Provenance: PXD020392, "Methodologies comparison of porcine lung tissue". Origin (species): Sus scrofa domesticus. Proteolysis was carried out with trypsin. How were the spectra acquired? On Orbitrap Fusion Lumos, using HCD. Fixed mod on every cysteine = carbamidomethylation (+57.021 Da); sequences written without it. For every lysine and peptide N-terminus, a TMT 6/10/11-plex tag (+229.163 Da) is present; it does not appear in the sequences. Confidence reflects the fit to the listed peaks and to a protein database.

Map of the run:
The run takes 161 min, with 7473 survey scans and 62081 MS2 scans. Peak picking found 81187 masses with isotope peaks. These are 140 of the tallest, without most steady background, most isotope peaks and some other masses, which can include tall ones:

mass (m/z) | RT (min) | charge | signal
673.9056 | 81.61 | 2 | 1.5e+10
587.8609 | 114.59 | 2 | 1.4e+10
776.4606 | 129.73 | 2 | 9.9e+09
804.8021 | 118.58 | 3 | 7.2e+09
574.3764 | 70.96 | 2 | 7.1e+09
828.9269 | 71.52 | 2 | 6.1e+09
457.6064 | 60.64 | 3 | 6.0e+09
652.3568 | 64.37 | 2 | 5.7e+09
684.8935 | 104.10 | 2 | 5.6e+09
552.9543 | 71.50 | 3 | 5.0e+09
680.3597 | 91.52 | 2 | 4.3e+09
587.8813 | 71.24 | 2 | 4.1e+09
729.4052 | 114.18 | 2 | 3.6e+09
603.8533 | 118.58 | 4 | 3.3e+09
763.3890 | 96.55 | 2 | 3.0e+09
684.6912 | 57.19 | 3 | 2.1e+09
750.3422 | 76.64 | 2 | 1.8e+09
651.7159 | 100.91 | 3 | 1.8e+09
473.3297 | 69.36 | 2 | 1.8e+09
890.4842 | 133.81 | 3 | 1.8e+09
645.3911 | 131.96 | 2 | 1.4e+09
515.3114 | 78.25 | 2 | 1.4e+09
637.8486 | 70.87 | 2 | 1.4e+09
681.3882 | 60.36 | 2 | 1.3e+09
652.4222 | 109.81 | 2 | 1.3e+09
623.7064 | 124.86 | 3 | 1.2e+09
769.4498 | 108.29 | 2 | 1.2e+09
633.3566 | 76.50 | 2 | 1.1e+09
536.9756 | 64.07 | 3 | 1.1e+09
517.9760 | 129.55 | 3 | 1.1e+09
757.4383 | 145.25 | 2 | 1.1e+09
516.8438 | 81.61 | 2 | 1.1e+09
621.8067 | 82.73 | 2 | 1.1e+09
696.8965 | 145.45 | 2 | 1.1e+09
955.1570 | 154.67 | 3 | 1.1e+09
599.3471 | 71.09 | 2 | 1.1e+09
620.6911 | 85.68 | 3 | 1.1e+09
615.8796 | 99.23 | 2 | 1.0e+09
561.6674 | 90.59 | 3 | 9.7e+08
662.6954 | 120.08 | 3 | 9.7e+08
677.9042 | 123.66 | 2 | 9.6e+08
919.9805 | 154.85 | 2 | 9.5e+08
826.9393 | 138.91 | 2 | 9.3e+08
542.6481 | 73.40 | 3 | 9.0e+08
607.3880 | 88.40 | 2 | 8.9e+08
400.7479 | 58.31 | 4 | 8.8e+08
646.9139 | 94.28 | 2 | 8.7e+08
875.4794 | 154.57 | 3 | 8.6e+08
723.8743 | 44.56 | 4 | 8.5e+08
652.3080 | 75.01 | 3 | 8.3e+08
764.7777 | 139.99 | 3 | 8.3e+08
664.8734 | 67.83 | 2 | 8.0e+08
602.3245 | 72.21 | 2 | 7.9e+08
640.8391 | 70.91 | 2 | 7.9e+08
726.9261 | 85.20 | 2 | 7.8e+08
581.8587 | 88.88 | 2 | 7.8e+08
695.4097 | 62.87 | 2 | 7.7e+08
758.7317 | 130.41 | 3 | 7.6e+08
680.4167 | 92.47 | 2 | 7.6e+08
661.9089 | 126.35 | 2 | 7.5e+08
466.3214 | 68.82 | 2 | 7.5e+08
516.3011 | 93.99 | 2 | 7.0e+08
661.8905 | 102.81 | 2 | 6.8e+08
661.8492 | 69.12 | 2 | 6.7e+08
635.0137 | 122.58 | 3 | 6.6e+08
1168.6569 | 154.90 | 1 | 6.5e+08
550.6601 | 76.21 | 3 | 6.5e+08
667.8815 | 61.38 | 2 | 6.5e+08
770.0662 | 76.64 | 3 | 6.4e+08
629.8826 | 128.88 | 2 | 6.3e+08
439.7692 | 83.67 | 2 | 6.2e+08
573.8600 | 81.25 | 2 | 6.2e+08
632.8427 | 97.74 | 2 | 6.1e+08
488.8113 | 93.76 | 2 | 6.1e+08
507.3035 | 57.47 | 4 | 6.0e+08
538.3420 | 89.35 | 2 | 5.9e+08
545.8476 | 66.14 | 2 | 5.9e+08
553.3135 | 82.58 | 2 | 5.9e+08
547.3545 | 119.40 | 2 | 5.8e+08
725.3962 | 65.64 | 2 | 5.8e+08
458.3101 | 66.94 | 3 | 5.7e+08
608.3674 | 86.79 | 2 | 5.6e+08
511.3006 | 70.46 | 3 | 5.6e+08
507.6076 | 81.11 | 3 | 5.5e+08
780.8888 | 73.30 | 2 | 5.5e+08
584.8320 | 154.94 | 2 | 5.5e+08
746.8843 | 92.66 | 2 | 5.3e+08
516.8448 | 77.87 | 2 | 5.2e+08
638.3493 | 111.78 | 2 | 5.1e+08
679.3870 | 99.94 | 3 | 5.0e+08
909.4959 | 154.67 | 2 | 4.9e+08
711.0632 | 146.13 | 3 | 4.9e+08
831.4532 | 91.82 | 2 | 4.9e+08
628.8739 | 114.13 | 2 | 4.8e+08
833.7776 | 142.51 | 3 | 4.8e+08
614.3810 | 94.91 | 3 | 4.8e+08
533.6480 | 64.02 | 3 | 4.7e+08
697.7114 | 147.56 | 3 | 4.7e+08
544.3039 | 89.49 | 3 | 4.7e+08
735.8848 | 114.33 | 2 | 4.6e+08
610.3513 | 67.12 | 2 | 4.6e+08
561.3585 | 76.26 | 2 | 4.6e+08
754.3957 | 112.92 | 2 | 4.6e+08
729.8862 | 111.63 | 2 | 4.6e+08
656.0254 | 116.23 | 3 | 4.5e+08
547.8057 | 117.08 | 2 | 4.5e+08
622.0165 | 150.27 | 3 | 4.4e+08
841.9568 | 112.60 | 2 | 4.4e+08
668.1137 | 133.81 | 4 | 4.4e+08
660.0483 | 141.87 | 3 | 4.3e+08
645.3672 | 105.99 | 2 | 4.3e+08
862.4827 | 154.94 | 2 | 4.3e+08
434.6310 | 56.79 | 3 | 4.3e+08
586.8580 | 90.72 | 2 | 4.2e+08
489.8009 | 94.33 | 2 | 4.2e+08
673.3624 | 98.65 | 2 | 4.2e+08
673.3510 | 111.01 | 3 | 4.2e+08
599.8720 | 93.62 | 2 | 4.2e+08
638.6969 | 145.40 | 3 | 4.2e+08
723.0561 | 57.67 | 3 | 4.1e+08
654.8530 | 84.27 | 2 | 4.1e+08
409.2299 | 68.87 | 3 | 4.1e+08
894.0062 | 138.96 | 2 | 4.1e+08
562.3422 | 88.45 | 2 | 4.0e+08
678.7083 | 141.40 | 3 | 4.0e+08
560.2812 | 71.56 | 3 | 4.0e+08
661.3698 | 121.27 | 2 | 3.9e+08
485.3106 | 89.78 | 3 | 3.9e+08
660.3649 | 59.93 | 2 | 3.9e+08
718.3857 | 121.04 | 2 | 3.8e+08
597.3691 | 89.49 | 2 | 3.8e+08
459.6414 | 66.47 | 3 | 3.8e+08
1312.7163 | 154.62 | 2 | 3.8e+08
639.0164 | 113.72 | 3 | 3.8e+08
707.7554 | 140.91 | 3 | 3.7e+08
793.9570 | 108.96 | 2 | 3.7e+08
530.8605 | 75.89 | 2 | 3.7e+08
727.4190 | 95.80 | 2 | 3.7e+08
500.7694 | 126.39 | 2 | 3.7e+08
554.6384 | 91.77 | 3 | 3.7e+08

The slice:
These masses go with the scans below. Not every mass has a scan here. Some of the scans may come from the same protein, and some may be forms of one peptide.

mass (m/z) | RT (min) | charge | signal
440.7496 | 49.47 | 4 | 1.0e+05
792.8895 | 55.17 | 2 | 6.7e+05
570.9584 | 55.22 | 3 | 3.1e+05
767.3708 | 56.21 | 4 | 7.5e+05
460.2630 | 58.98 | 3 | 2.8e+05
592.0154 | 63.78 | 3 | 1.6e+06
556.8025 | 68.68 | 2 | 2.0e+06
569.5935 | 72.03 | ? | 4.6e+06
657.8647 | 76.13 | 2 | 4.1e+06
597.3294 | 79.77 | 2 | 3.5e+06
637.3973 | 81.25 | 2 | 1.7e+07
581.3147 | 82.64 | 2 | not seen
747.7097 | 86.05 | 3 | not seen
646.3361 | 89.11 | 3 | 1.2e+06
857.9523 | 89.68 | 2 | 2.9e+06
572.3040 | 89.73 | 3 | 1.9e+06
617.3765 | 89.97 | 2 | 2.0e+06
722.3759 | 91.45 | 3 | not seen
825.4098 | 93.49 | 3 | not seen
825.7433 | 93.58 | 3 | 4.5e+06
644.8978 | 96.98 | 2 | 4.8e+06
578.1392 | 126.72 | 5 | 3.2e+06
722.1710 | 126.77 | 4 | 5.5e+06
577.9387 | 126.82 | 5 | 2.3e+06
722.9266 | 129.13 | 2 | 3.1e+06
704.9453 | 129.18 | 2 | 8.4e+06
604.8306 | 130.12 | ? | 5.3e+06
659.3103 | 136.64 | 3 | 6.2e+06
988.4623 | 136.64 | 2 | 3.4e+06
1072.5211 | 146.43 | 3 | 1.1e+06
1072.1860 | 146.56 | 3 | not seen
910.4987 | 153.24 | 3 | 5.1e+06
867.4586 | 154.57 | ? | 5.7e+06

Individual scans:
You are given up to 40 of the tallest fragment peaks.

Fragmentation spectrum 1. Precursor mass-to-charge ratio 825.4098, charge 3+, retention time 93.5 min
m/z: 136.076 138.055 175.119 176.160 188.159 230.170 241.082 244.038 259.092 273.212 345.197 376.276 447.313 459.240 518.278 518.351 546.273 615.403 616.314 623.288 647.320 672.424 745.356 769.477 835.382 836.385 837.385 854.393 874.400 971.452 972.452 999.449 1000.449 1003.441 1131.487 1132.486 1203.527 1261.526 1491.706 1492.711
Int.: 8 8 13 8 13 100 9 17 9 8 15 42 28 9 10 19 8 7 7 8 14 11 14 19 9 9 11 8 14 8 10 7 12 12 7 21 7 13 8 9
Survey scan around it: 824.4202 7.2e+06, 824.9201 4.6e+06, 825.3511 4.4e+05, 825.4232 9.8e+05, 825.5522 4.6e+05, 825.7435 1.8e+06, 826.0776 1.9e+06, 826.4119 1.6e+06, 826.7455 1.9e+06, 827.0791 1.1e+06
Assignments: [(175.119, "y1 +R"), (616.314, "b3 +EEQ"), (745.356, "b4 +E"), (874.400, "b5 +E"), (1003.441, "b6 +E"), (1132.486, "b7 +E"), (1261.526, "b8 +E"), (230.170, "cleaved tag")]
Best hit: EEQEEEEEGSWRLGAGPRR picked at isotope +1
Chance of being right: 85%

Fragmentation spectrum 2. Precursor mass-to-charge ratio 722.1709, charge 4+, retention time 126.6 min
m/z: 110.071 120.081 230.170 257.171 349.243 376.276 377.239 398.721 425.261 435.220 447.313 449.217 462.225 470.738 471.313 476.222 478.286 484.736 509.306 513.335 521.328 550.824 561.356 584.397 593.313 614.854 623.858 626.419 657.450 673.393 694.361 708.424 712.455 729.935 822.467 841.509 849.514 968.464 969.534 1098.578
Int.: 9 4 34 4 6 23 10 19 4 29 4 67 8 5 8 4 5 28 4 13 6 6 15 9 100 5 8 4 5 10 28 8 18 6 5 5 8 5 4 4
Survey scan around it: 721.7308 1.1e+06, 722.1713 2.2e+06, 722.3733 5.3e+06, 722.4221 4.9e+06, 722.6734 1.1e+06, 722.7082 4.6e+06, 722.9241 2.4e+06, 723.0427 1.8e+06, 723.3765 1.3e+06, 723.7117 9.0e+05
Assignments: [(376.276, "y1 +K"), (513.335, "y2 +H"), (257.171, "y2 2+"), (626.419, "y3 +L"), (841.509, "y5 +TN"), (471.313, "b3 +GLA"), (584.397, "b4 +I"), (712.455, "b5 +Q"), (849.514, "b6 +H"), (425.261, "b6 2+"), (509.306, "b8 2+ +PA"), (623.858, "b10 2+ +TQ"), (673.393, "b11 2+ +V"), (729.935, "b12 2+ +L"), (550.824, "b9-H2O 2+"), (614.854, "b10-H2O 2+"), (110.071, "immonium H"), (230.170, "cleaved tag")]
Best hit: GLAIQHPATQVLIGTDSITNLHK
Chance of being right: 99%

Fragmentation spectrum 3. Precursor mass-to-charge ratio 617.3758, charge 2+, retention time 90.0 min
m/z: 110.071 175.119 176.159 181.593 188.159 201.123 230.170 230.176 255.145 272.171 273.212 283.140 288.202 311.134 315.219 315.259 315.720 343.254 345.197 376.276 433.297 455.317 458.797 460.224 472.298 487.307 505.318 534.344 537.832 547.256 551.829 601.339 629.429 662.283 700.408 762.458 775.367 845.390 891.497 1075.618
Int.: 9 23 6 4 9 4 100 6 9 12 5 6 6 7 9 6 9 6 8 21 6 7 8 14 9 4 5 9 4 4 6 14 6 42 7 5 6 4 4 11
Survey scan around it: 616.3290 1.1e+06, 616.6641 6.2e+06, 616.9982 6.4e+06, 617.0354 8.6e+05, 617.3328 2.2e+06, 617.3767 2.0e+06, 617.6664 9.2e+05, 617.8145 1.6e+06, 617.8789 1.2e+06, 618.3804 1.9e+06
Assignments: [(376.276, "y1 +K"), (433.297, "y2 +G"), (534.344, "y3 +T"), (762.458, "y5 +EV"), (891.497, "y6 +E"), (343.254, "b1 +L"), (472.298, "b2 +E"), (601.339, "b3 +E"), (700.408, "b4 +V"), (315.259, "a1"), (230.170, "cleaved tag")]
Best hit: LEEVTGK
Chance of being right: 99%
Likely also present: DDSDLSELDKPR, charge 3, m/z 616.66; its peaks: y1 175.119, y2 272.171, b2 460.224, b3 547.256, y3 629.429, b4 662.283, b5 775.367

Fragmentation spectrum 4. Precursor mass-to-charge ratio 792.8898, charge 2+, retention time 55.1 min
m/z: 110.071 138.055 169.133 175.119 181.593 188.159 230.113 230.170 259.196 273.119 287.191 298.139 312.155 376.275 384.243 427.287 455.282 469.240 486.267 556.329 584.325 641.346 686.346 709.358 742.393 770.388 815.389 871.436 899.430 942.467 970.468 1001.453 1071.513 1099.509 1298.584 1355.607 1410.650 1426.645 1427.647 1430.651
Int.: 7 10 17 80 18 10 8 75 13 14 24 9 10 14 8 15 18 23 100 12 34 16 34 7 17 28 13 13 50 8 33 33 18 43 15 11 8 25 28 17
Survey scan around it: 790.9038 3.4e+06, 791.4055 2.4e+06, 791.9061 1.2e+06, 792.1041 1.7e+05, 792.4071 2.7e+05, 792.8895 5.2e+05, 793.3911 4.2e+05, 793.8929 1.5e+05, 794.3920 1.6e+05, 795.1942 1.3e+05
Assignments: [(175.119, "y1 +R"), (486.267, "y4 +PVD"), (686.346, "y6 +AE"), (815.389, "y7 +E"), (1001.453, "y9 +GE"), (1298.584, "y12 +PAE"), (287.191, "b1 +G"), (384.243, "b2 +P"), (455.282, "b3 +A"), (584.325, "b4 +E"), (641.346, "b5 +G"), (770.388, "b6 +E"), (899.430, "b7 +E"), (970.468, "b8 +A"), (1099.509, "b9 +E"), (1410.650, "b12 +PVD"), (273.119, "y2-NH3"), (469.240, "y4-NH3"), (259.196, "a1"), (427.287, "a3"), (556.329, "a4"), (742.393, "a6"), (871.436, "a7"), (942.467, "a8"), (1071.513, "a9"), (298.139, "internal PAE"), (312.155, "internal PVD"), (230.170, "cleaved tag")]
Best hit: GPAEGEEAEPVDR
Chance of being right: 99%

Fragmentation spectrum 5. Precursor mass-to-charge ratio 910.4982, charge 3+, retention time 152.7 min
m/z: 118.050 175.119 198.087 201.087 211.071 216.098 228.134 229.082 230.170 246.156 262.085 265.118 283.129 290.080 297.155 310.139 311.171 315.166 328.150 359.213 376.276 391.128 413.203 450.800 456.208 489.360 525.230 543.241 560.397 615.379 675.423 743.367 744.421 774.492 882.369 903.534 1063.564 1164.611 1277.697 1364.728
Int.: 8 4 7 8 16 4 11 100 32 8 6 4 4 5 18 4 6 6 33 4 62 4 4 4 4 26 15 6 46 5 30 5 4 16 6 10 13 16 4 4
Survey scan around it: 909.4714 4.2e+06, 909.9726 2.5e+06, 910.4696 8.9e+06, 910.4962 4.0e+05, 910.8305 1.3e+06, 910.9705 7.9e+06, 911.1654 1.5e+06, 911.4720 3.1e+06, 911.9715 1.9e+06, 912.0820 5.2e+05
Assignments: [(175.119, "y1 +R"), (246.156, "y2 +A"), (743.367, "y7"), (450.800, "b4 2+"), (615.379, "b7 2+ +VTE"), (744.421, "b9 2+ +EE"), (230.170, "cleaved tag")]
Best hit: KLAEVTEEEWLSIPEVGDAR
Chance of being right: 90%

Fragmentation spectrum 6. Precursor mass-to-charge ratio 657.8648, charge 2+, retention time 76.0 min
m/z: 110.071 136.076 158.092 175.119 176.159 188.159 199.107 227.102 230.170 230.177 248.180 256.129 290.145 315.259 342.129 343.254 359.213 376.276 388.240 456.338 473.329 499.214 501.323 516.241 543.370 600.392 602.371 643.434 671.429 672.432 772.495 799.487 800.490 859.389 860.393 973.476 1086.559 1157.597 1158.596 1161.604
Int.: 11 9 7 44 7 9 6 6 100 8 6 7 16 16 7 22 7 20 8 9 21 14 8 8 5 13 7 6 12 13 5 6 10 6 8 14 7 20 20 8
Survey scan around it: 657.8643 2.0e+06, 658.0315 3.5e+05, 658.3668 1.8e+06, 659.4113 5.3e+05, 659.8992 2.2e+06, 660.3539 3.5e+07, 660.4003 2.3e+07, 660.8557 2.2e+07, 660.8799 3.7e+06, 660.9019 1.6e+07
Assignments: [(175.119, "y1 +R"), (290.145, "y2 +D"), (516.241, "y4 +PE"), (859.389, "y8"), (343.254, "b1 +L"), (456.338, "b2 +L"), (543.370, "b3 +S"), (600.392, "b4 +G"), (671.429, "b5 +A"), (799.487, "b6 +Q"), (158.092, "y1-NH3"), (499.214, "y4-NH3"), (315.259, "a1"), (643.434, "a5"), (342.129, "internal PED"), (230.170, "cleaved tag")]
Best hit: LLSGAQPEDR
Chance of being right: 99%

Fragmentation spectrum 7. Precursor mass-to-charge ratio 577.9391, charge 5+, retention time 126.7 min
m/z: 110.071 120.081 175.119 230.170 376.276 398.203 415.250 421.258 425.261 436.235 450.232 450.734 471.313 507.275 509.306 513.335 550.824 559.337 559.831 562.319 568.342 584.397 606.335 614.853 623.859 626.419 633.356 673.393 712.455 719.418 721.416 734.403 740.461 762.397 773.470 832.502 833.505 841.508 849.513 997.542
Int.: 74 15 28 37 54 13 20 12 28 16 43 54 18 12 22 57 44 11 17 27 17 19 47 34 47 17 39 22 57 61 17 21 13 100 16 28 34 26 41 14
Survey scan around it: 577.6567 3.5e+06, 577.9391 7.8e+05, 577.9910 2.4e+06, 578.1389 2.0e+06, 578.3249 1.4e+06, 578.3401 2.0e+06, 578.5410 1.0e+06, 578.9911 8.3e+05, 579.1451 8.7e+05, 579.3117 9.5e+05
Same neutral mass as scan 2, in a different charge state and at about the same time. Recurring here: that scan's b6 2+, b8 2+, b10 2+, b11 2+, y1, y2, y3 and y5.
Assignments: [(376.276, "y1 +K"), (513.335, "y2 +H"), (626.419, "y3 +L"), (740.461, "y4 +N"), (841.508, "y5 +T"), (421.258, "y5 2+"), (471.313, "b3 +GLA"), (584.397, "b4 +I"), (712.455, "b5 +Q"), (849.513, "b6 +H"), (425.261, "b6 2+"), (509.306, "b8 2+ +PA"), (559.831, "b9 2+ +T"), (623.859, "b10 2+ +Q"), (673.393, "b11 2+ +V"), (550.824, "b9-H2O 2+"), (614.853, "b10-H2O 2+"), (721.416, "b12-NH3 2+"), (398.203, "internal PATQ"), (110.071, "immonium H"), (230.170, "cleaved tag")]
Best hit: GLAIQHPATQVLIGTDSITNLHK
Chance of being right: 99%

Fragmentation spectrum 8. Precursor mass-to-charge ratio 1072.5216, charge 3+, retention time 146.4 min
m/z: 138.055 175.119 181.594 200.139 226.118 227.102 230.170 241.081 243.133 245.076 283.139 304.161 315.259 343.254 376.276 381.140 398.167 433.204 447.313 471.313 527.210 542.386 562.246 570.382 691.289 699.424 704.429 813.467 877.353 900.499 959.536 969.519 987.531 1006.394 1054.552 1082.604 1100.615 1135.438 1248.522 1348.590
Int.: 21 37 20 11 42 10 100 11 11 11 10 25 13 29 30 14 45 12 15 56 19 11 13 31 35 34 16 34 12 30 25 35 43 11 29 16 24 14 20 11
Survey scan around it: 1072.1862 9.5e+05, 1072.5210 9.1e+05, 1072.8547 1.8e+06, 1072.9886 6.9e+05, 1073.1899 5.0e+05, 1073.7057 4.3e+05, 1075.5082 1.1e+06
Assignments: [(175.119, "y1 +R"), (304.161, "y2 +E"), (433.204, "y3 +E"), (562.246, "y4 +E"), (691.289, "y5 +E"), (877.353, "y7 +AD"), (1006.394, "y8 +E"), (1135.438, "y9 +E"), (1248.522, "y10 +I"), (343.254, "b1 +L"), (471.313, "b2 +Q"), (570.382, "b3 +V"), (699.424, "b4 +E"), (813.467, "b5 +N"), (900.499, "b6 +S"), (987.531, "b7 +S"), (1100.615, "b8 +L"), (969.519, "b7-H2O"), (1082.604, "b8-H2O"), (315.259, "a1"), (542.386, "a3"), (959.536, "a7"), (226.118, "internal PQ"), (243.133, "internal EI"), (245.076, "internal DE"), (283.139, "internal PQG"), (398.167, "internal PQGD"), (527.210, "internal PQGDE"), (230.170, "cleaved tag")]
Best hit: LQVENSSLPQGDEIQVIEEADEEEER picked at isotope +1
Chance of being right: 99%

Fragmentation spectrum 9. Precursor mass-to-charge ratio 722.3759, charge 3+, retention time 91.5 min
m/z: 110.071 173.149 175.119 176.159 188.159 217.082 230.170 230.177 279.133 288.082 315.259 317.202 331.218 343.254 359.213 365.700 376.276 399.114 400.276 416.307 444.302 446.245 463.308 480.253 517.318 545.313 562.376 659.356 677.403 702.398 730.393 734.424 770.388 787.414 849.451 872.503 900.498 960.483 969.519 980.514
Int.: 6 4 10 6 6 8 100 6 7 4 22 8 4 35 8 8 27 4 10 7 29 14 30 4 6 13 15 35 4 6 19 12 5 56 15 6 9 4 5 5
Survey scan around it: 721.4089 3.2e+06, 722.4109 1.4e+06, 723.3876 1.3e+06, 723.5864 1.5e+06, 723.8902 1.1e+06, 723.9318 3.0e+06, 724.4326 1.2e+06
Assignments: [(376.276, "y1 +K"), (463.308, "y2 +S"), (562.376, "y3 +V"), (677.403, "y4 +D"), (734.424, "y5 +G"), (849.451, "y6 +N(+0.98)"), (359.213, "b1 +E"), (446.245, "b2 +S"), (545.313, "b3 +V"), (659.356, "b4 +N"), (730.393, "b5 +A"), (787.414, "b6 +G"), (900.498, "b7 +L"), (960.483, "y7-NH3"), (480.253, "y7-H2O 2+"), (770.388, "b6-NH3"), (969.519, "b8-H2O"), (331.218, "a1"), (517.318, "a3"), (702.398, "a5"), (872.503, "a7"), (217.082, "internal SE"), (288.082, "internal N(+0.98)GD"), (230.170, "cleaved tag")]
Best hit: ESVNAGLSEAQN(+0.98)GDVSK picked at isotope +1
Chance of being right: 90%

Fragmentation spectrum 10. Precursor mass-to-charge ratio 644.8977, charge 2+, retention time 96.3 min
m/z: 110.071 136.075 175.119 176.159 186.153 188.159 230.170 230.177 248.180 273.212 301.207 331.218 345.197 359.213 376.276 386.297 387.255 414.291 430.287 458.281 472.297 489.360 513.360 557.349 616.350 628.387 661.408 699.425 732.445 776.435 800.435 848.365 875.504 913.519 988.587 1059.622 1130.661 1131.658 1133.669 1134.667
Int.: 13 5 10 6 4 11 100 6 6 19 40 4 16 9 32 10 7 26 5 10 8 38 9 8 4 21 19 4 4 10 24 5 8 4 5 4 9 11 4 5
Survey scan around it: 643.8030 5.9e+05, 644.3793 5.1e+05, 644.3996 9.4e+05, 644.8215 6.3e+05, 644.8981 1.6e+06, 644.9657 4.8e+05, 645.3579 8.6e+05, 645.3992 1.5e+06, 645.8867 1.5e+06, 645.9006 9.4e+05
Assignments: [(376.276, "y1 +K"), (489.360, "y2 +L"), (732.445, "y4 +NE"), (458.281, "b2 +VE"), (557.349, "b3 +V"), (800.435, "b5 +NE"), (913.519, "b6 +L"), (430.287, "a2"), (230.170, "cleaved tag")]
Best hit: VEVNELK
Chance of being right: 45%

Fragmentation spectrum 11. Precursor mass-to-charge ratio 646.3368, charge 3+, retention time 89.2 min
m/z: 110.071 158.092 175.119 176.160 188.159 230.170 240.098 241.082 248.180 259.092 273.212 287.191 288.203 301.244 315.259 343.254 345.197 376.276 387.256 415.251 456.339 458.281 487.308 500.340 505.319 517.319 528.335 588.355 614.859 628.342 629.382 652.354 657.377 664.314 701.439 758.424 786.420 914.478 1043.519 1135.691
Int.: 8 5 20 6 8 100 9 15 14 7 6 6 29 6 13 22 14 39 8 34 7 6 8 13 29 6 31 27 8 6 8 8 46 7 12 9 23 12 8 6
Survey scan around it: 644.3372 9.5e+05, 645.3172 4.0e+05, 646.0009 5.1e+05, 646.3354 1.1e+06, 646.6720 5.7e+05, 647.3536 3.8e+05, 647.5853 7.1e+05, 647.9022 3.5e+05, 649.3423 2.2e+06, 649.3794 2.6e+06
Assignments: [(376.276, "y1 +K"), (505.319, "y2 +E"), (652.354, "y3 +M(+15.99)"), (287.191, "b1 +G"), (415.251, "b2 +Q"), (528.335, "b3 +I"), (657.377, "b4 +E"), (786.420, "b5 +E"), (914.478, "b6 +Q"), (1043.519, "b7 +E"), (487.308, "y2-H2O"), (588.355, "y3-CH4SO"), (701.439, "y4-CH4SO"), (387.256, "a2"), (500.340, "a3"), (629.382, "a4"), (758.424, "a5"), (241.082, "internal EE-H2O"), (259.092, "internal EE"), (230.170, "cleaved tag")]
Best hit: GQIEEQEELM(+15.99)EK
Chance of being right: 99%

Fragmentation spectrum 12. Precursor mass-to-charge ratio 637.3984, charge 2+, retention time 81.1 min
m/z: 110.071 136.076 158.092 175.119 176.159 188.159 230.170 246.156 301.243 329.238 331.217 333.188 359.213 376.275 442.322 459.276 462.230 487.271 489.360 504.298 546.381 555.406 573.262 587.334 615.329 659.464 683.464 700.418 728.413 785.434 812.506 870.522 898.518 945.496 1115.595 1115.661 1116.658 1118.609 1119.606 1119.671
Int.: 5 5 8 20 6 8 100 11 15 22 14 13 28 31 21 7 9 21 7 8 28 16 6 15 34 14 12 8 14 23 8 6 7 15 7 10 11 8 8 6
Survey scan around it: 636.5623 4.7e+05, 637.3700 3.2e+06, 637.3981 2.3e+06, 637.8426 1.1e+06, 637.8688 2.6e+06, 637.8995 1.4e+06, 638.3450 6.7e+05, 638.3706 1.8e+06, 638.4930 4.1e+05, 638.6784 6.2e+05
Assignments: [(376.275, "y1 +K"), (489.360, "y2 +L"), (546.381, "y3 +G"), (659.464, "y4 +L"), (359.213, "b1 +E"), (487.271, "b2 +Q"), (615.329, "b3 +Q"), (728.413, "b4 +L"), (785.434, "b5 +G"), (898.518, "b6 +L"), (331.217, "a1"), (459.276, "a2"), (587.334, "a3"), (700.418, "a4"), (870.522, "a6"), (230.170, "cleaved tag")]
Best hit: EQQLGLK
Chance of being right: 99%

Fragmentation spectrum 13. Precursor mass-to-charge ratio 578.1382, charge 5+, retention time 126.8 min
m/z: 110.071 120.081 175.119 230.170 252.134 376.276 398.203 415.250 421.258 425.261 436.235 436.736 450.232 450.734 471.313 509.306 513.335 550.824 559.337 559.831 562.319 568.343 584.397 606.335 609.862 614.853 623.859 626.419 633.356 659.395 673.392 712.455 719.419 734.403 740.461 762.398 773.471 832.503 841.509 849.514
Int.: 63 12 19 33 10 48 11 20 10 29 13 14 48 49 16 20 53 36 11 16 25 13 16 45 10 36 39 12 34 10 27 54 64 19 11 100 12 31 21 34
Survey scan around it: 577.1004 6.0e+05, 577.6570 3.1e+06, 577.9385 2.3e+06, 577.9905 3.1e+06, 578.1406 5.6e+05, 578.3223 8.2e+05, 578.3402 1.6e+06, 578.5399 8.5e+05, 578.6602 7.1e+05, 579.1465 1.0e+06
Assignments: [(376.276, "y1 +K"), (513.335, "y2 +H"), (626.419, "y3 +L"), (740.461, "y4 +N"), (841.509, "y5 +T"), (421.258, "y5 2+"), (471.313, "b3 +GLA"), (584.397, "b4 +I"), (712.455, "b5 +Q"), (849.514, "b6 +H"), (425.261, "b6 2+"), (509.306, "b8 2+ +PA"), (559.831, "b9 2+ +T"), (623.859, "b10 2+ +Q"), (673.392, "b11 2+ +V"), (550.824, "b9-H2O 2+"), (614.853, "b10-H2O 2+"), (398.203, "internal PATQ"), (110.071, "immonium H"), (230.170, "cleaved tag")]
Best hit: GLAIQHPATQVLIGTDSITNLHK picked at isotope +1
Chance of being right: 99%

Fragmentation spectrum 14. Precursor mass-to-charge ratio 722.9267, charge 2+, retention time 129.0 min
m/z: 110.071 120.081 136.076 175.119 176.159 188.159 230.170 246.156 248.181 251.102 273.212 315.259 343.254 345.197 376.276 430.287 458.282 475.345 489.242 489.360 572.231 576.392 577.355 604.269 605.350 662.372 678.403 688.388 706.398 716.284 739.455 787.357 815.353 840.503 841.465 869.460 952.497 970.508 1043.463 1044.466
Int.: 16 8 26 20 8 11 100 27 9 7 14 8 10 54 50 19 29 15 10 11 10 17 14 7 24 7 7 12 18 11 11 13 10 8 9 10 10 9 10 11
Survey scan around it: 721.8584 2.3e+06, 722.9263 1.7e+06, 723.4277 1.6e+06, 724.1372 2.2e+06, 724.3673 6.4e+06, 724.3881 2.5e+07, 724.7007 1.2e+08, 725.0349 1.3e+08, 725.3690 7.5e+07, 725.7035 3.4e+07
Assignments: [(376.276, "y1 +K"), (475.345, "y2 +V"), (576.392, "y3 +T"), (739.455, "y4 +Y"), (840.503, "y5 +T"), (345.197, "b1 +D"), (458.282, "b2 +L"), (605.350, "b3 +F"), (706.398, "b4 +T"), (869.460, "b5 +Y"), (970.508, "b6 +T"), (688.388, "b4-H2O"), (952.497, "b6-H2O"), (430.287, "a2"), (577.355, "a3"), (678.403, "a4"), (841.465, "a5"), (120.081, "immonium F"), (136.076, "immonium Y"), (230.170, "cleaved tag")]
Best hit: DLFTYTVK
Chance of being right: 99%

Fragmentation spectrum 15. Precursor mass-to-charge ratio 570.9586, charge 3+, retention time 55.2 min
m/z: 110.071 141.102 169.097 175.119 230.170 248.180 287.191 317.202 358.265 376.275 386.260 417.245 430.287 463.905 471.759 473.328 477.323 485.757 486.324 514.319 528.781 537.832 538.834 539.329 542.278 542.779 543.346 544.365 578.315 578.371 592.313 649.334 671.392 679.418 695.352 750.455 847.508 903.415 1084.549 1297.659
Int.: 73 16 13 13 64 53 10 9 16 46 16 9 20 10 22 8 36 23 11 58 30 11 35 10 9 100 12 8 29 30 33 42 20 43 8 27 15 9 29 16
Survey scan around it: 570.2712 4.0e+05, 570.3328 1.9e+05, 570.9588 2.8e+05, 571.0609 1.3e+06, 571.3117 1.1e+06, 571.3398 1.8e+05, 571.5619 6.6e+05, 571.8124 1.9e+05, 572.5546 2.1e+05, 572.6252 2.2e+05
Assignments: [(175.119, "y1 +R"), (417.245, "y3 +LE"), (903.415, "y7"), (317.202, "b1 +S"), (430.287, "b2 +I"), (671.392, "b5 +PSG"), (695.352, "b11-H2O 2+"), (110.071, "immonium H"), (230.170, "cleaved tag")]
Best hit: SIPSGHENQDLER
Chance of being right: 80%

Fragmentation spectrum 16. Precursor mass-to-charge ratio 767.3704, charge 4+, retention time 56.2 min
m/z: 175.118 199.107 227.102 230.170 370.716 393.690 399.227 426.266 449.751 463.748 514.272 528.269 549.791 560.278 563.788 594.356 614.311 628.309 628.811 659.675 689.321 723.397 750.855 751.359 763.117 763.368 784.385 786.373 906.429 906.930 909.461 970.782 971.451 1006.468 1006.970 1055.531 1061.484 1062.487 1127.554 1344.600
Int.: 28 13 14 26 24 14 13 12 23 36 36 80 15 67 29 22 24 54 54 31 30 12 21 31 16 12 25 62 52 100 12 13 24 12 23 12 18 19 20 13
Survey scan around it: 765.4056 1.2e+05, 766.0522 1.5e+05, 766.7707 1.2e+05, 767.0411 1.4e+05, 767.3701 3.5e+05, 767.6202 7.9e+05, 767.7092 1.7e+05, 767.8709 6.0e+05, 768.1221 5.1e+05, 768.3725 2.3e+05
Assignments: [(175.118, "y1 +R"), (560.278, "y6"), (689.321, "y7 +E"), (786.373, "y8 +P"), (393.690, "y8 2+"), (1061.484, "y11 +SST"), (1344.600, "y14 +GPE"), (750.855, "y15 2+ +R"), (906.429, "y18 2+ +PVD"), (1006.468, "y20 2+ +AE"), (370.716, "b5 2+"), (399.227, "b6 2+ +G"), (463.748, "b7 2+ +E"), (1055.531, "b8 +E"), (528.269, "b8 2+"), (563.788, "b9 2+ +A"), (628.309, "b10 2+ +E"), (426.266, "b2-NH3"), (594.356, "b4-NH3"), (723.397, "b5-NH3"), (909.461, "b7-NH3"), (763.117, "p-NH3 4+"), (199.107, "internal TP"), (227.102, "internal EP"), (230.170, "cleaved tag"), (628.811, "b10 2+ 13C"), (751.359, "y15 2+ 13C"), (763.368, "p-NH3 4+ 13C"), (906.930, "y18 2+ 13C"), (1006.970, "y20 2+ 13C"), (1062.487, "y11 13C")]
Best hit: RGPAEGEEAEPVDRGPESSTPEGGPSSR
Chance of being right: 90%

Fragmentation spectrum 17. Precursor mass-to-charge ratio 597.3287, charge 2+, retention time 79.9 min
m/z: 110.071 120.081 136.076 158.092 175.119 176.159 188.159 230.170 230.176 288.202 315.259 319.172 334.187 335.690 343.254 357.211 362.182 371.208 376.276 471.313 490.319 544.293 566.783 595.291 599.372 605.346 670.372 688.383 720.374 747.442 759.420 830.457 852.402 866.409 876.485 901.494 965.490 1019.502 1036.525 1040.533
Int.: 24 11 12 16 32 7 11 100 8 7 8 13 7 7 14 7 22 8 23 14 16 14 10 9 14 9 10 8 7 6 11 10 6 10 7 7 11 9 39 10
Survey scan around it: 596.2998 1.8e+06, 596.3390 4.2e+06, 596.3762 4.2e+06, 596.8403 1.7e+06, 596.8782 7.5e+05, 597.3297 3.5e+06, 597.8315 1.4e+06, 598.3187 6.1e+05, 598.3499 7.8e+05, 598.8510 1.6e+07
Assignments: [(175.119, "y1 +R"), (319.172, "y3 +SG"), (343.254, "b1 +L"), (471.313, "b2 +Q"), (599.372, "b3 +Q"), (158.092, "y1-NH3"), (315.259, "a1"), (120.081, "immonium F"), (230.170, "cleaved tag")]
Best hit: LQQFESGR
Chance of being right: 99%

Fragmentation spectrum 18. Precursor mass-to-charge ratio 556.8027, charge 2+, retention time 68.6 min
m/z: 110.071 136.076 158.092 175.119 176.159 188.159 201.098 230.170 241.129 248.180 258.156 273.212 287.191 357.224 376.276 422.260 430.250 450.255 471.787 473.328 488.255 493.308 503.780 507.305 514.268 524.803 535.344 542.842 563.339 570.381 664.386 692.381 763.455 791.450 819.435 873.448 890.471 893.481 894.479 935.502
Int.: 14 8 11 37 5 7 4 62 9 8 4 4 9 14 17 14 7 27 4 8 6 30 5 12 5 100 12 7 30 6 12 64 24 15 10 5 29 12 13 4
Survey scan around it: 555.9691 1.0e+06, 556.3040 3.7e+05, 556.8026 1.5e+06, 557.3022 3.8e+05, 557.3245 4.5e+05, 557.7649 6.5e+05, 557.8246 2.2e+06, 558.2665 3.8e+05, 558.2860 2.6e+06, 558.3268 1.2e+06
Assignments: [(175.119, "y1 +R"), (287.191, "b1 +G"), (450.255, "b2 +Y"), (563.339, "b3 +I"), (692.381, "b4 +E"), (791.450, "b5 +V"), (158.092, "y1-NH3"), (258.156, "y2-CH4SO"), (357.224, "y3-CH4SO"), (422.260, "a2"), (535.344, "a3"), (664.386, "a4"), (763.455, "a5"), (524.803, "p-CH4SO 2+"), (136.076, "immonium Y"), (230.170, "cleaved tag")]
Best hit: GYIEVM(+15.99)R
Chance of being right: 85%

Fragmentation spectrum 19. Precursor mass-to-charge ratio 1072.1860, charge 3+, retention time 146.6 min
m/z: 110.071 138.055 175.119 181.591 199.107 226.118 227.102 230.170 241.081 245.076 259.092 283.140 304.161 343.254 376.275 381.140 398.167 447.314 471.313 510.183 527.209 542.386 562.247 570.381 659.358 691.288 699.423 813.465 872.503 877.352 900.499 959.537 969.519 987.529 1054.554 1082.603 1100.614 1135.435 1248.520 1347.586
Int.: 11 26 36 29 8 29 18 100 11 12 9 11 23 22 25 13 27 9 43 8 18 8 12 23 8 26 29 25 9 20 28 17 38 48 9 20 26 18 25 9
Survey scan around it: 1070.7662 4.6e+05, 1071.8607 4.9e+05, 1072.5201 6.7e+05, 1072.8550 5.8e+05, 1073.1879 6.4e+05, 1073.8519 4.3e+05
Assignments: [(175.119, "y1 +R"), (304.161, "y2 +E"), (562.247, "y4 +EE"), (691.288, "y5 +E"), (877.352, "y7 +AD"), (1135.435, "y9 +EE"), (1248.520, "y10 +I"), (1347.586, "y11 +V"), (343.254, "b1 +L"), (471.313, "b2 +Q"), (570.381, "b3 +V"), (699.423, "b4 +E"), (813.465, "b5 +N"), (900.499, "b6 +S"), (987.529, "b7 +S"), (1100.614, "b8 +L"), (969.519, "b7-H2O"), (1082.603, "b8-H2O"), (542.386, "a3"), (872.503, "a6"), (959.537, "a7"), (226.118, "internal PQ"), (241.081, "internal EE-H2O"), (245.076, "internal DE"), (259.092, "internal EE"), (283.140, "internal PQG"), (398.167, "internal PQGD"), (527.209, "internal PQGDE"), (230.170, "cleaved tag")]
Best hit: LQVENSSLPQGDEIQVIEEADEEEER
Chance of being right: 99%

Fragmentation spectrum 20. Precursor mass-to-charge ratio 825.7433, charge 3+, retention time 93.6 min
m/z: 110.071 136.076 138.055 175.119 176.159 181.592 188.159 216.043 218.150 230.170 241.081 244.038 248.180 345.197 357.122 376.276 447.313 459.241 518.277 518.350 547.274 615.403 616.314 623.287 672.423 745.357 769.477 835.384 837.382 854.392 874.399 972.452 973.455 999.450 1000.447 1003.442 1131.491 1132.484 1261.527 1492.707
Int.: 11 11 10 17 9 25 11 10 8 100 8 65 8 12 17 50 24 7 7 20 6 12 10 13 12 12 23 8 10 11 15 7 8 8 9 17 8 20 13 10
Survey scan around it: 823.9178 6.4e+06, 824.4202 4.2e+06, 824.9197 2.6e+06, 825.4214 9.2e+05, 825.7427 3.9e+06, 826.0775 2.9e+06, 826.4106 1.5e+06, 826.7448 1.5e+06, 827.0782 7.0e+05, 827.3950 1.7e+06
Assignments: [(175.119, "y1 +R"), (616.314, "b3 +EEQ"), (745.357, "b4 +E"), (874.399, "b5 +E"), (1003.442, "b6 +E"), (1132.484, "b7 +E"), (1261.527, "b8 +E"), (230.170, "cleaved tag")]
Best hit: EEQEEEEEGSWRLGAGPRR picked at isotope +2
Chance of being right: 85%

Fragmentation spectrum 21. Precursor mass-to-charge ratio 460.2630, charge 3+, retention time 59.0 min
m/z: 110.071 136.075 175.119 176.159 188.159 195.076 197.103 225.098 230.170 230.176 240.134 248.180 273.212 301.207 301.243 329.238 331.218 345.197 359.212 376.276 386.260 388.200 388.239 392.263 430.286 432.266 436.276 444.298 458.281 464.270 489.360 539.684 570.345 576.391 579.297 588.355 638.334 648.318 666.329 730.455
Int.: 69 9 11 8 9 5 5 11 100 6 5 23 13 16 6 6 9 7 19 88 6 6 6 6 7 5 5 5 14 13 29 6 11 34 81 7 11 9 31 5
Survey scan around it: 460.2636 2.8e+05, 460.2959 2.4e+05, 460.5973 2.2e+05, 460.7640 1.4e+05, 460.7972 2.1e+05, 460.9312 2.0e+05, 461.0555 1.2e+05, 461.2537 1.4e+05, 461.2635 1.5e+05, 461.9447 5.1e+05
Assignments: [(376.276, "y1 +K"), (489.360, "y2 +L"), (576.391, "y3 +S"), (301.207, "b1 +A"), (464.270, "b2 +Y"), (579.297, "b3 +D"), (666.329, "b4 +S"), (648.318, "b4-H2O"), (273.212, "a1"), (436.276, "a2"), (638.334, "a4"), (197.103, "internal SH-CO"), (225.098, "internal SH"), (110.071, "immonium H"), (136.075, "immonium Y"), (230.170, "cleaved tag")]
Best hit: AYDSHSLK
Chance of being right: 99%

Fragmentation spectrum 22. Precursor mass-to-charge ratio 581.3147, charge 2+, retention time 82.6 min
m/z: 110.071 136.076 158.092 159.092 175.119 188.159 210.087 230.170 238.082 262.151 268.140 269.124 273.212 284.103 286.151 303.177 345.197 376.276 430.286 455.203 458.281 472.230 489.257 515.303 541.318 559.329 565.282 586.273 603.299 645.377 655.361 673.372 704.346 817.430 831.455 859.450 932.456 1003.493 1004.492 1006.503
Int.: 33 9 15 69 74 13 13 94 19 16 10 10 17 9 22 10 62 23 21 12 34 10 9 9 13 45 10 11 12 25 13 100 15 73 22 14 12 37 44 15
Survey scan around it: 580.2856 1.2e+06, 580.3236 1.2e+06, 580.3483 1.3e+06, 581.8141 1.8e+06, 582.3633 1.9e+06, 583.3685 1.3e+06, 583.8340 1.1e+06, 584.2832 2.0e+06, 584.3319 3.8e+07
Assignments: [(175.119, "y1 +R"), (303.177, "y2 +Q"), (489.257, "y3 +W"), (603.299, "y4 +N"), (704.346, "y5 +T"), (817.430, "y6 +I"), (345.197, "b1 +D"), (458.281, "b2 +I"), (559.329, "b3 +T"), (673.372, "b4 +N"), (859.450, "b5 +W"), (158.092, "y1-NH3"), (286.151, "y2-NH3"), (472.230, "y3-NH3"), (586.273, "y4-NH3"), (541.318, "b3-H2O"), (655.361, "b4-H2O"), (430.286, "a2"), (645.377, "a4"), (831.455, "a5"), (159.092, "immonium W"), (230.170, "cleaved tag")]
Best hit: DITNWQR
Chance of being right: 99%

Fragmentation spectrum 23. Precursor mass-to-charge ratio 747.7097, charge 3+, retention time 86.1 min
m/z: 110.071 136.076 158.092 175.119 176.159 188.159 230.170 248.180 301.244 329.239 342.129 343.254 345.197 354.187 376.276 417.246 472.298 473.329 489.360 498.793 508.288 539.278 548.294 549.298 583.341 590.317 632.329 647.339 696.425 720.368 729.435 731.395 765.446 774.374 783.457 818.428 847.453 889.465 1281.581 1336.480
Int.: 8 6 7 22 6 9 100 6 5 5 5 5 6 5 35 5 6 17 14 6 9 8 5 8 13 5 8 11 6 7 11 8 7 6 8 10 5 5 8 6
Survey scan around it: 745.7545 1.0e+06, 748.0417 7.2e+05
Assignments: [(175.119, "y1 +R"), (417.246, "y3 +LE"), (774.374, "y6 +NQD"), (1281.581, "y11"), (590.317, "b4"), (647.339, "b5 +G"), (847.453, "b7 +LS"), (158.092, "y1-NH3"), (583.341, "b5-CH4SO"), (696.425, "b6-CH4SO"), (783.457, "b7-CH4SO"), (110.071, "immonium H"), (230.170, "cleaved tag")]
Best hit: M(+15.99)AAAGLSIPSGHENQDLER
Chance of being right: 90%

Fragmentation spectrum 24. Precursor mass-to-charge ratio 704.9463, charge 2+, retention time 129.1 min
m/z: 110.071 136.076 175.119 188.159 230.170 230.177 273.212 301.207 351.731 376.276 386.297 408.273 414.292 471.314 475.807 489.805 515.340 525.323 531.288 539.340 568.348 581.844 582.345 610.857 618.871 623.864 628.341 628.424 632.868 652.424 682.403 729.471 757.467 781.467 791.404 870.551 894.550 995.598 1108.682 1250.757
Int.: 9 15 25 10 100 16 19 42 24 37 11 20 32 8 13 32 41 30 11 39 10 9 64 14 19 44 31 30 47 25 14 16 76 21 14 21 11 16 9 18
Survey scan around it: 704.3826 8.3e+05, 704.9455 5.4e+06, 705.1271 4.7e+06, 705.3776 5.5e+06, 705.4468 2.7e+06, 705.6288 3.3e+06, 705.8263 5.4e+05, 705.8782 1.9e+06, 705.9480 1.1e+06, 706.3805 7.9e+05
Assignments: [(376.276, "y1 +K"), (539.340, "y2 +Y"), (652.424, "y3 +I"), (781.467, "y4 +E"), (894.550, "y5 +L"), (995.598, "y6 +T"), (1108.682, "y7 +L"), (301.207, "b1 +A"), (414.292, "b2 +L"), (515.340, "b3 +T"), (628.424, "b4 +L"), (757.467, "b5 +E"), (870.551, "b6 +I"), (273.212, "a1"), (386.297, "a2"), (729.471, "a5"), (136.076, "immonium Y"), (230.170, "cleaved tag")]
Best hit: ALTLEIYK
Chance of being right: 99%

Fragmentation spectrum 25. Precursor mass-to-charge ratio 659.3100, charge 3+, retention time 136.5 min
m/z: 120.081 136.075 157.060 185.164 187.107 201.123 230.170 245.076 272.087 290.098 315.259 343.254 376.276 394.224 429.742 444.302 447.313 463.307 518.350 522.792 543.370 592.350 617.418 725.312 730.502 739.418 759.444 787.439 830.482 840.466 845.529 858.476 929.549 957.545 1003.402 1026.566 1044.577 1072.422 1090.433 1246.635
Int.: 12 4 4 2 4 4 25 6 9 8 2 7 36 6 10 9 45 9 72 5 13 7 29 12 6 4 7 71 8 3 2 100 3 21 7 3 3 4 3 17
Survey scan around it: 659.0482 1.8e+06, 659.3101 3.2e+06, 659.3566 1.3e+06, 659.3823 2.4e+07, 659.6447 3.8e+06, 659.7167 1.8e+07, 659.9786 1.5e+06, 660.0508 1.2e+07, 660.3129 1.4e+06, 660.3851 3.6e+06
Assignments: [(376.276, "y1 +K"), (463.307, "y2 +S"), (592.350, "y3 +E"), (739.418, "y4 +F"), (725.312, "b4"), (1003.402, "b6 +YD"), (1090.433, "b7 +S"), (1072.422, "b7-H2O"), (120.081, "immonium F"), (136.075, "immonium Y"), (230.170, "cleaved tag")]
Best hit: YCGDYDSFFESK
Chance of being right: 99%
Likely also present: LTVDEAVSSDLVAAK, charge 3, m/z 659.38; its peaks: b2 444.302, y2 447.313, y3 518.350, b3 543.370, y4 617.418, y5 730.502, b5 787.439, y6 845.529, b6 858.476, b7 957.545, b8 1044.577, b10 1246.635

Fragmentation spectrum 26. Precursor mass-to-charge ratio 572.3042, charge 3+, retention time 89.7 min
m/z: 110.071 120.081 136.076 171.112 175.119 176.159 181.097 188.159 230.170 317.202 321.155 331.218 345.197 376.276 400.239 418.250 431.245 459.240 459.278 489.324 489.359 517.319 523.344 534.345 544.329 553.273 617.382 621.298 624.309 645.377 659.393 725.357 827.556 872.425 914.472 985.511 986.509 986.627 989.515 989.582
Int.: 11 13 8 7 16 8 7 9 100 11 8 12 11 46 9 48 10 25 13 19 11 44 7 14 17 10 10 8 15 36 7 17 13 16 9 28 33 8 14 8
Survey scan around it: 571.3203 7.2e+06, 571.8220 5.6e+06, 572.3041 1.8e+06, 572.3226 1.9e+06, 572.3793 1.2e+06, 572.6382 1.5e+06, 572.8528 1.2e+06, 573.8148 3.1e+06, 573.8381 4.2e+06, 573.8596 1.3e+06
Assignments: [(175.119, "y1 +R"), (553.273, "y4 +SQY"), (624.309, "y5 +A"), (725.357, "y6 +T"), (872.425, "y7 +F"), (331.218, "b1 +T"), (418.250, "b2 +S"), (517.319, "b3 +V"), (645.377, "b4 +Q"), (321.155, "y2-NH3"), (400.239, "b2-H2O"), (489.324, "a3"), (617.382, "a4"), (120.081, "immonium F"), (136.076, "immonium Y"), (230.170, "cleaved tag")]
Best hit: TSVQPTFTASQYR
Chance of being right: 99%

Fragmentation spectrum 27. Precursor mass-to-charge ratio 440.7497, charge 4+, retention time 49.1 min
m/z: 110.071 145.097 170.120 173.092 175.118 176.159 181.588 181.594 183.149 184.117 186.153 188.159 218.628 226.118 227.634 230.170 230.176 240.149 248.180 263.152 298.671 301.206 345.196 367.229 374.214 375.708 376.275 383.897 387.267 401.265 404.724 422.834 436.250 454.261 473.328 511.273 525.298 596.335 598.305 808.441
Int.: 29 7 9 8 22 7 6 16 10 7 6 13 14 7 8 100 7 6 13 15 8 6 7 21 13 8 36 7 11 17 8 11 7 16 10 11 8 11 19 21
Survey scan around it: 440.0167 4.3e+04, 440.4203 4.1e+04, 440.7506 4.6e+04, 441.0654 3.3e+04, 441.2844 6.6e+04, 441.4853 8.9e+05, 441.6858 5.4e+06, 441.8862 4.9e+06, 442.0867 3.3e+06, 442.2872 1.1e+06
Assignments: [(175.118, "y1 +R"), (374.214, "y4 +GAA"), (511.273, "y5 +H"), (598.305, "y6 +S"), (808.441, "y8 +PL"), (404.724, "y8 2+"), (367.229, "b1 +H"), (184.117, "b1 2+"), (454.261, "b2 +S"), (227.634, "b2 2+"), (525.298, "b3 +A"), (263.152, "b3 2+"), (596.335, "b4 +A"), (298.671, "b4 2+"), (218.628, "b2-H2O 2+"), (375.708, "b6-H2O 2+"), (145.097, "internal AT-CO"), (173.092, "internal AT"), (110.071, "immonium H"), (230.170, "cleaved tag")]
Best hit: HSAAATALPLSHGAAR
Chance of being right: 99%

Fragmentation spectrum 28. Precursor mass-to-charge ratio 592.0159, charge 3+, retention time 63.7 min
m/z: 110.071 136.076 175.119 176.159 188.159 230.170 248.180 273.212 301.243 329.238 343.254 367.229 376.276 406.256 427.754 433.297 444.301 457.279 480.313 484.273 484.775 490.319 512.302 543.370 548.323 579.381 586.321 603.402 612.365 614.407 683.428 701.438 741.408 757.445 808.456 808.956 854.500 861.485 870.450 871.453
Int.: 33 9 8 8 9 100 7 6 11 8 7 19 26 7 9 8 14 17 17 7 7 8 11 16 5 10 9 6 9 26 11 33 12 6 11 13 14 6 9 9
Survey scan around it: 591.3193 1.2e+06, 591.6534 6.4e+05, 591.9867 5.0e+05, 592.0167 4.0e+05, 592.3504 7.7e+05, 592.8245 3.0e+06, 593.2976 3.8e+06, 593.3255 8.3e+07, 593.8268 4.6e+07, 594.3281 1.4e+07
Assignments: [(376.276, "y1 +K"), (490.319, "y2 +N"), (603.402, "y3 +L"), (329.238, "b1 +V"), (586.321, "b8 2+"), (301.243, "a1"), (230.170, "cleaved tag")]
Best hit: VEPMVTRELNK
Chance of being right: 40%
Other candidates: LAIRNDEELNK picked at isotope +1 [20%]
The fragments do not clearly separate these candidates.

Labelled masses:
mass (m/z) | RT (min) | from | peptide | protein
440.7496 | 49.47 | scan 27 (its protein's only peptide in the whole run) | HSAAATALPLSHGAAR | GYF domain-containing protein (A0A4X1UEC3) (rests on one peptide)
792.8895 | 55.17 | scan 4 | GPAEGEEAEPVDR | Protein phosphatase 1 regulatory subunit (A0A480QI27)
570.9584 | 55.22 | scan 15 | SIPSGHENQDLER (uncertain) | ADCY7, if the peptide is right
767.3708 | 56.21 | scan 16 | RGPAEGEEAEPVDRGPESSTPEGGPSSR | Protein phosphatase 1 regulatory subunit (A0A480QI27)
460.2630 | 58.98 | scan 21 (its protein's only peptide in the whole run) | AYDSHSLK | DDX18 (rests on one peptide)
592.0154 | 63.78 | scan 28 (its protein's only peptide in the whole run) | VEPMVTRELNK (only a guess) | DYNC2I2, if the peptide is right (rests on one peptide)
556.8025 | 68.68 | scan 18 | GYIEVM(+15.99)R | Protein phosphatase 1 regulatory subunit (A0A480QI27)
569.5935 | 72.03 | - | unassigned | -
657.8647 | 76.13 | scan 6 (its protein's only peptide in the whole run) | LLSGAQPEDR | MUL1 (rests on one peptide)
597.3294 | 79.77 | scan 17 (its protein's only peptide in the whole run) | LQQFESGR | ZMYND10 (rests on one peptide)
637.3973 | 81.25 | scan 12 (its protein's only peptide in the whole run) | EQQLGLK | COPS7A (rests on one peptide)
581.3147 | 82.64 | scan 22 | DITNWQR | PRPF6
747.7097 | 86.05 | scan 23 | M(+15.99)AAAGLSIPSGHENQDLER | ADCY7
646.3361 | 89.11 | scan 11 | GQIEEQEELM(+15.99)EK | PRPF6
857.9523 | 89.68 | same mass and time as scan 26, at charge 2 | TSVQPTFTASQYR | UBR-type domain-containing protein (A0A8D0W8Q6)
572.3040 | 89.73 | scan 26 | TSVQPTFTASQYR | UBR-type domain-containing protein (A0A8D0W8Q6)
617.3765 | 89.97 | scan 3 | LEEVTGK | PRPF6
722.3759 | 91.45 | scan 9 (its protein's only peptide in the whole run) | ESVNAGLSEAQN(+0.98)GDVSK picked at isotope +1 | DDX18 (rests on one peptide)
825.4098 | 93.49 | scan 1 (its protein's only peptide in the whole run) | EEQEEEEEGSWRLGAGPRR picked at isotope +1 | GYF domain-containing protein (A0A4X1UEC3) (rests on one peptide)
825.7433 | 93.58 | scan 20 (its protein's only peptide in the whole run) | EEQEEEEEGSWRLGAGPRR picked at isotope +2 | GYF domain-containing protein (A0A4X1UEC3) (rests on one peptide)
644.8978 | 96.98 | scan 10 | VEVNELK (only a guess) | -
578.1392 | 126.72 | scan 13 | GLAIQHPATQVLIGTDSITNLHK picked at isotope +1 | UBR-type domain-containing protein (A0A8D0W8Q6)
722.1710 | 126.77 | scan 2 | GLAIQHPATQVLIGTDSITNLHK | UBR-type domain-containing protein (A0A8D0W8Q6)
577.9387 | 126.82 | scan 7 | GLAIQHPATQVLIGTDSITNLHK | UBR-type domain-containing protein (A0A8D0W8Q6)
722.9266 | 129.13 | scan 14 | DLFTYTVK | ADCY7
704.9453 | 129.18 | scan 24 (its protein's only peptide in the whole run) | ALTLEIYK | CKM (rests on one peptide)
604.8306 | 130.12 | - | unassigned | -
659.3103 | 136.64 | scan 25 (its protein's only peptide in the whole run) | YCGDYDSFFESK | SH3BGRL2 (rests on one peptide)
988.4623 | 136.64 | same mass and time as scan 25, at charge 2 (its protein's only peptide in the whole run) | YCGDYDSFFESK | SH3BGRL2 (rests on one peptide)
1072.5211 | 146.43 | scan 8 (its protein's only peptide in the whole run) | LQVENSSLPQGDEIQVIEEADEEEER picked at isotope +1 | Phosphodiesterase (A0A8D1S2J1) (rests on one peptide)
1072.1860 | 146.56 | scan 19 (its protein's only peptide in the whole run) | LQVENSSLPQGDEIQVIEEADEEEER | Phosphodiesterase (A0A8D1S2J1) (rests on one peptide)
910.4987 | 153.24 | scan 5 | KLAEVTEEEWLSIPEVGDAR | PRPF6
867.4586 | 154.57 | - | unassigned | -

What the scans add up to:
- Scans 1, 20 and 27: 2 peptides of GYF domain-containing protein (A0A4X1UEC3). These scans cover residues 203-221 and 502-517 of its 1104 residues.
- Scans 2, 7, 13 and 26: 2 peptides of UBR-type domain-containing protein (A0A8D0W8Q6). These scans cover residues 3855-3867 and 4738-4760 of its 5193 residues.
- Scans 3, 5, 11 and 22: 4 peptides of Pre-mRNA-processing factor 6 (PRPF6, A0A287ATC4). These scans cover residues 278-297, 448-454, 925-936 and 1127-1133 of its 1150 residues.
- Scans 4, 16 and 18: 3 peptides of Protein phosphatase 1 regulatory subunit (A0A480QI27). These scans cover residues 238-244 and 619-646 of its 765 residues.
- Scans 9 and 21: 2 peptides of ATP-dependent RNA helicase (DDX18, A0A0B8S095). These scans cover residues 178-194 and 705-712 of its 786 residues.
- Scans 14 and 23: 2 peptides of adenylate cyclase (ADCY7, A0A0B8RW44). These scans cover residues 207-214 and 937-955 of its 1079 residues. Scan 15 may belong here too.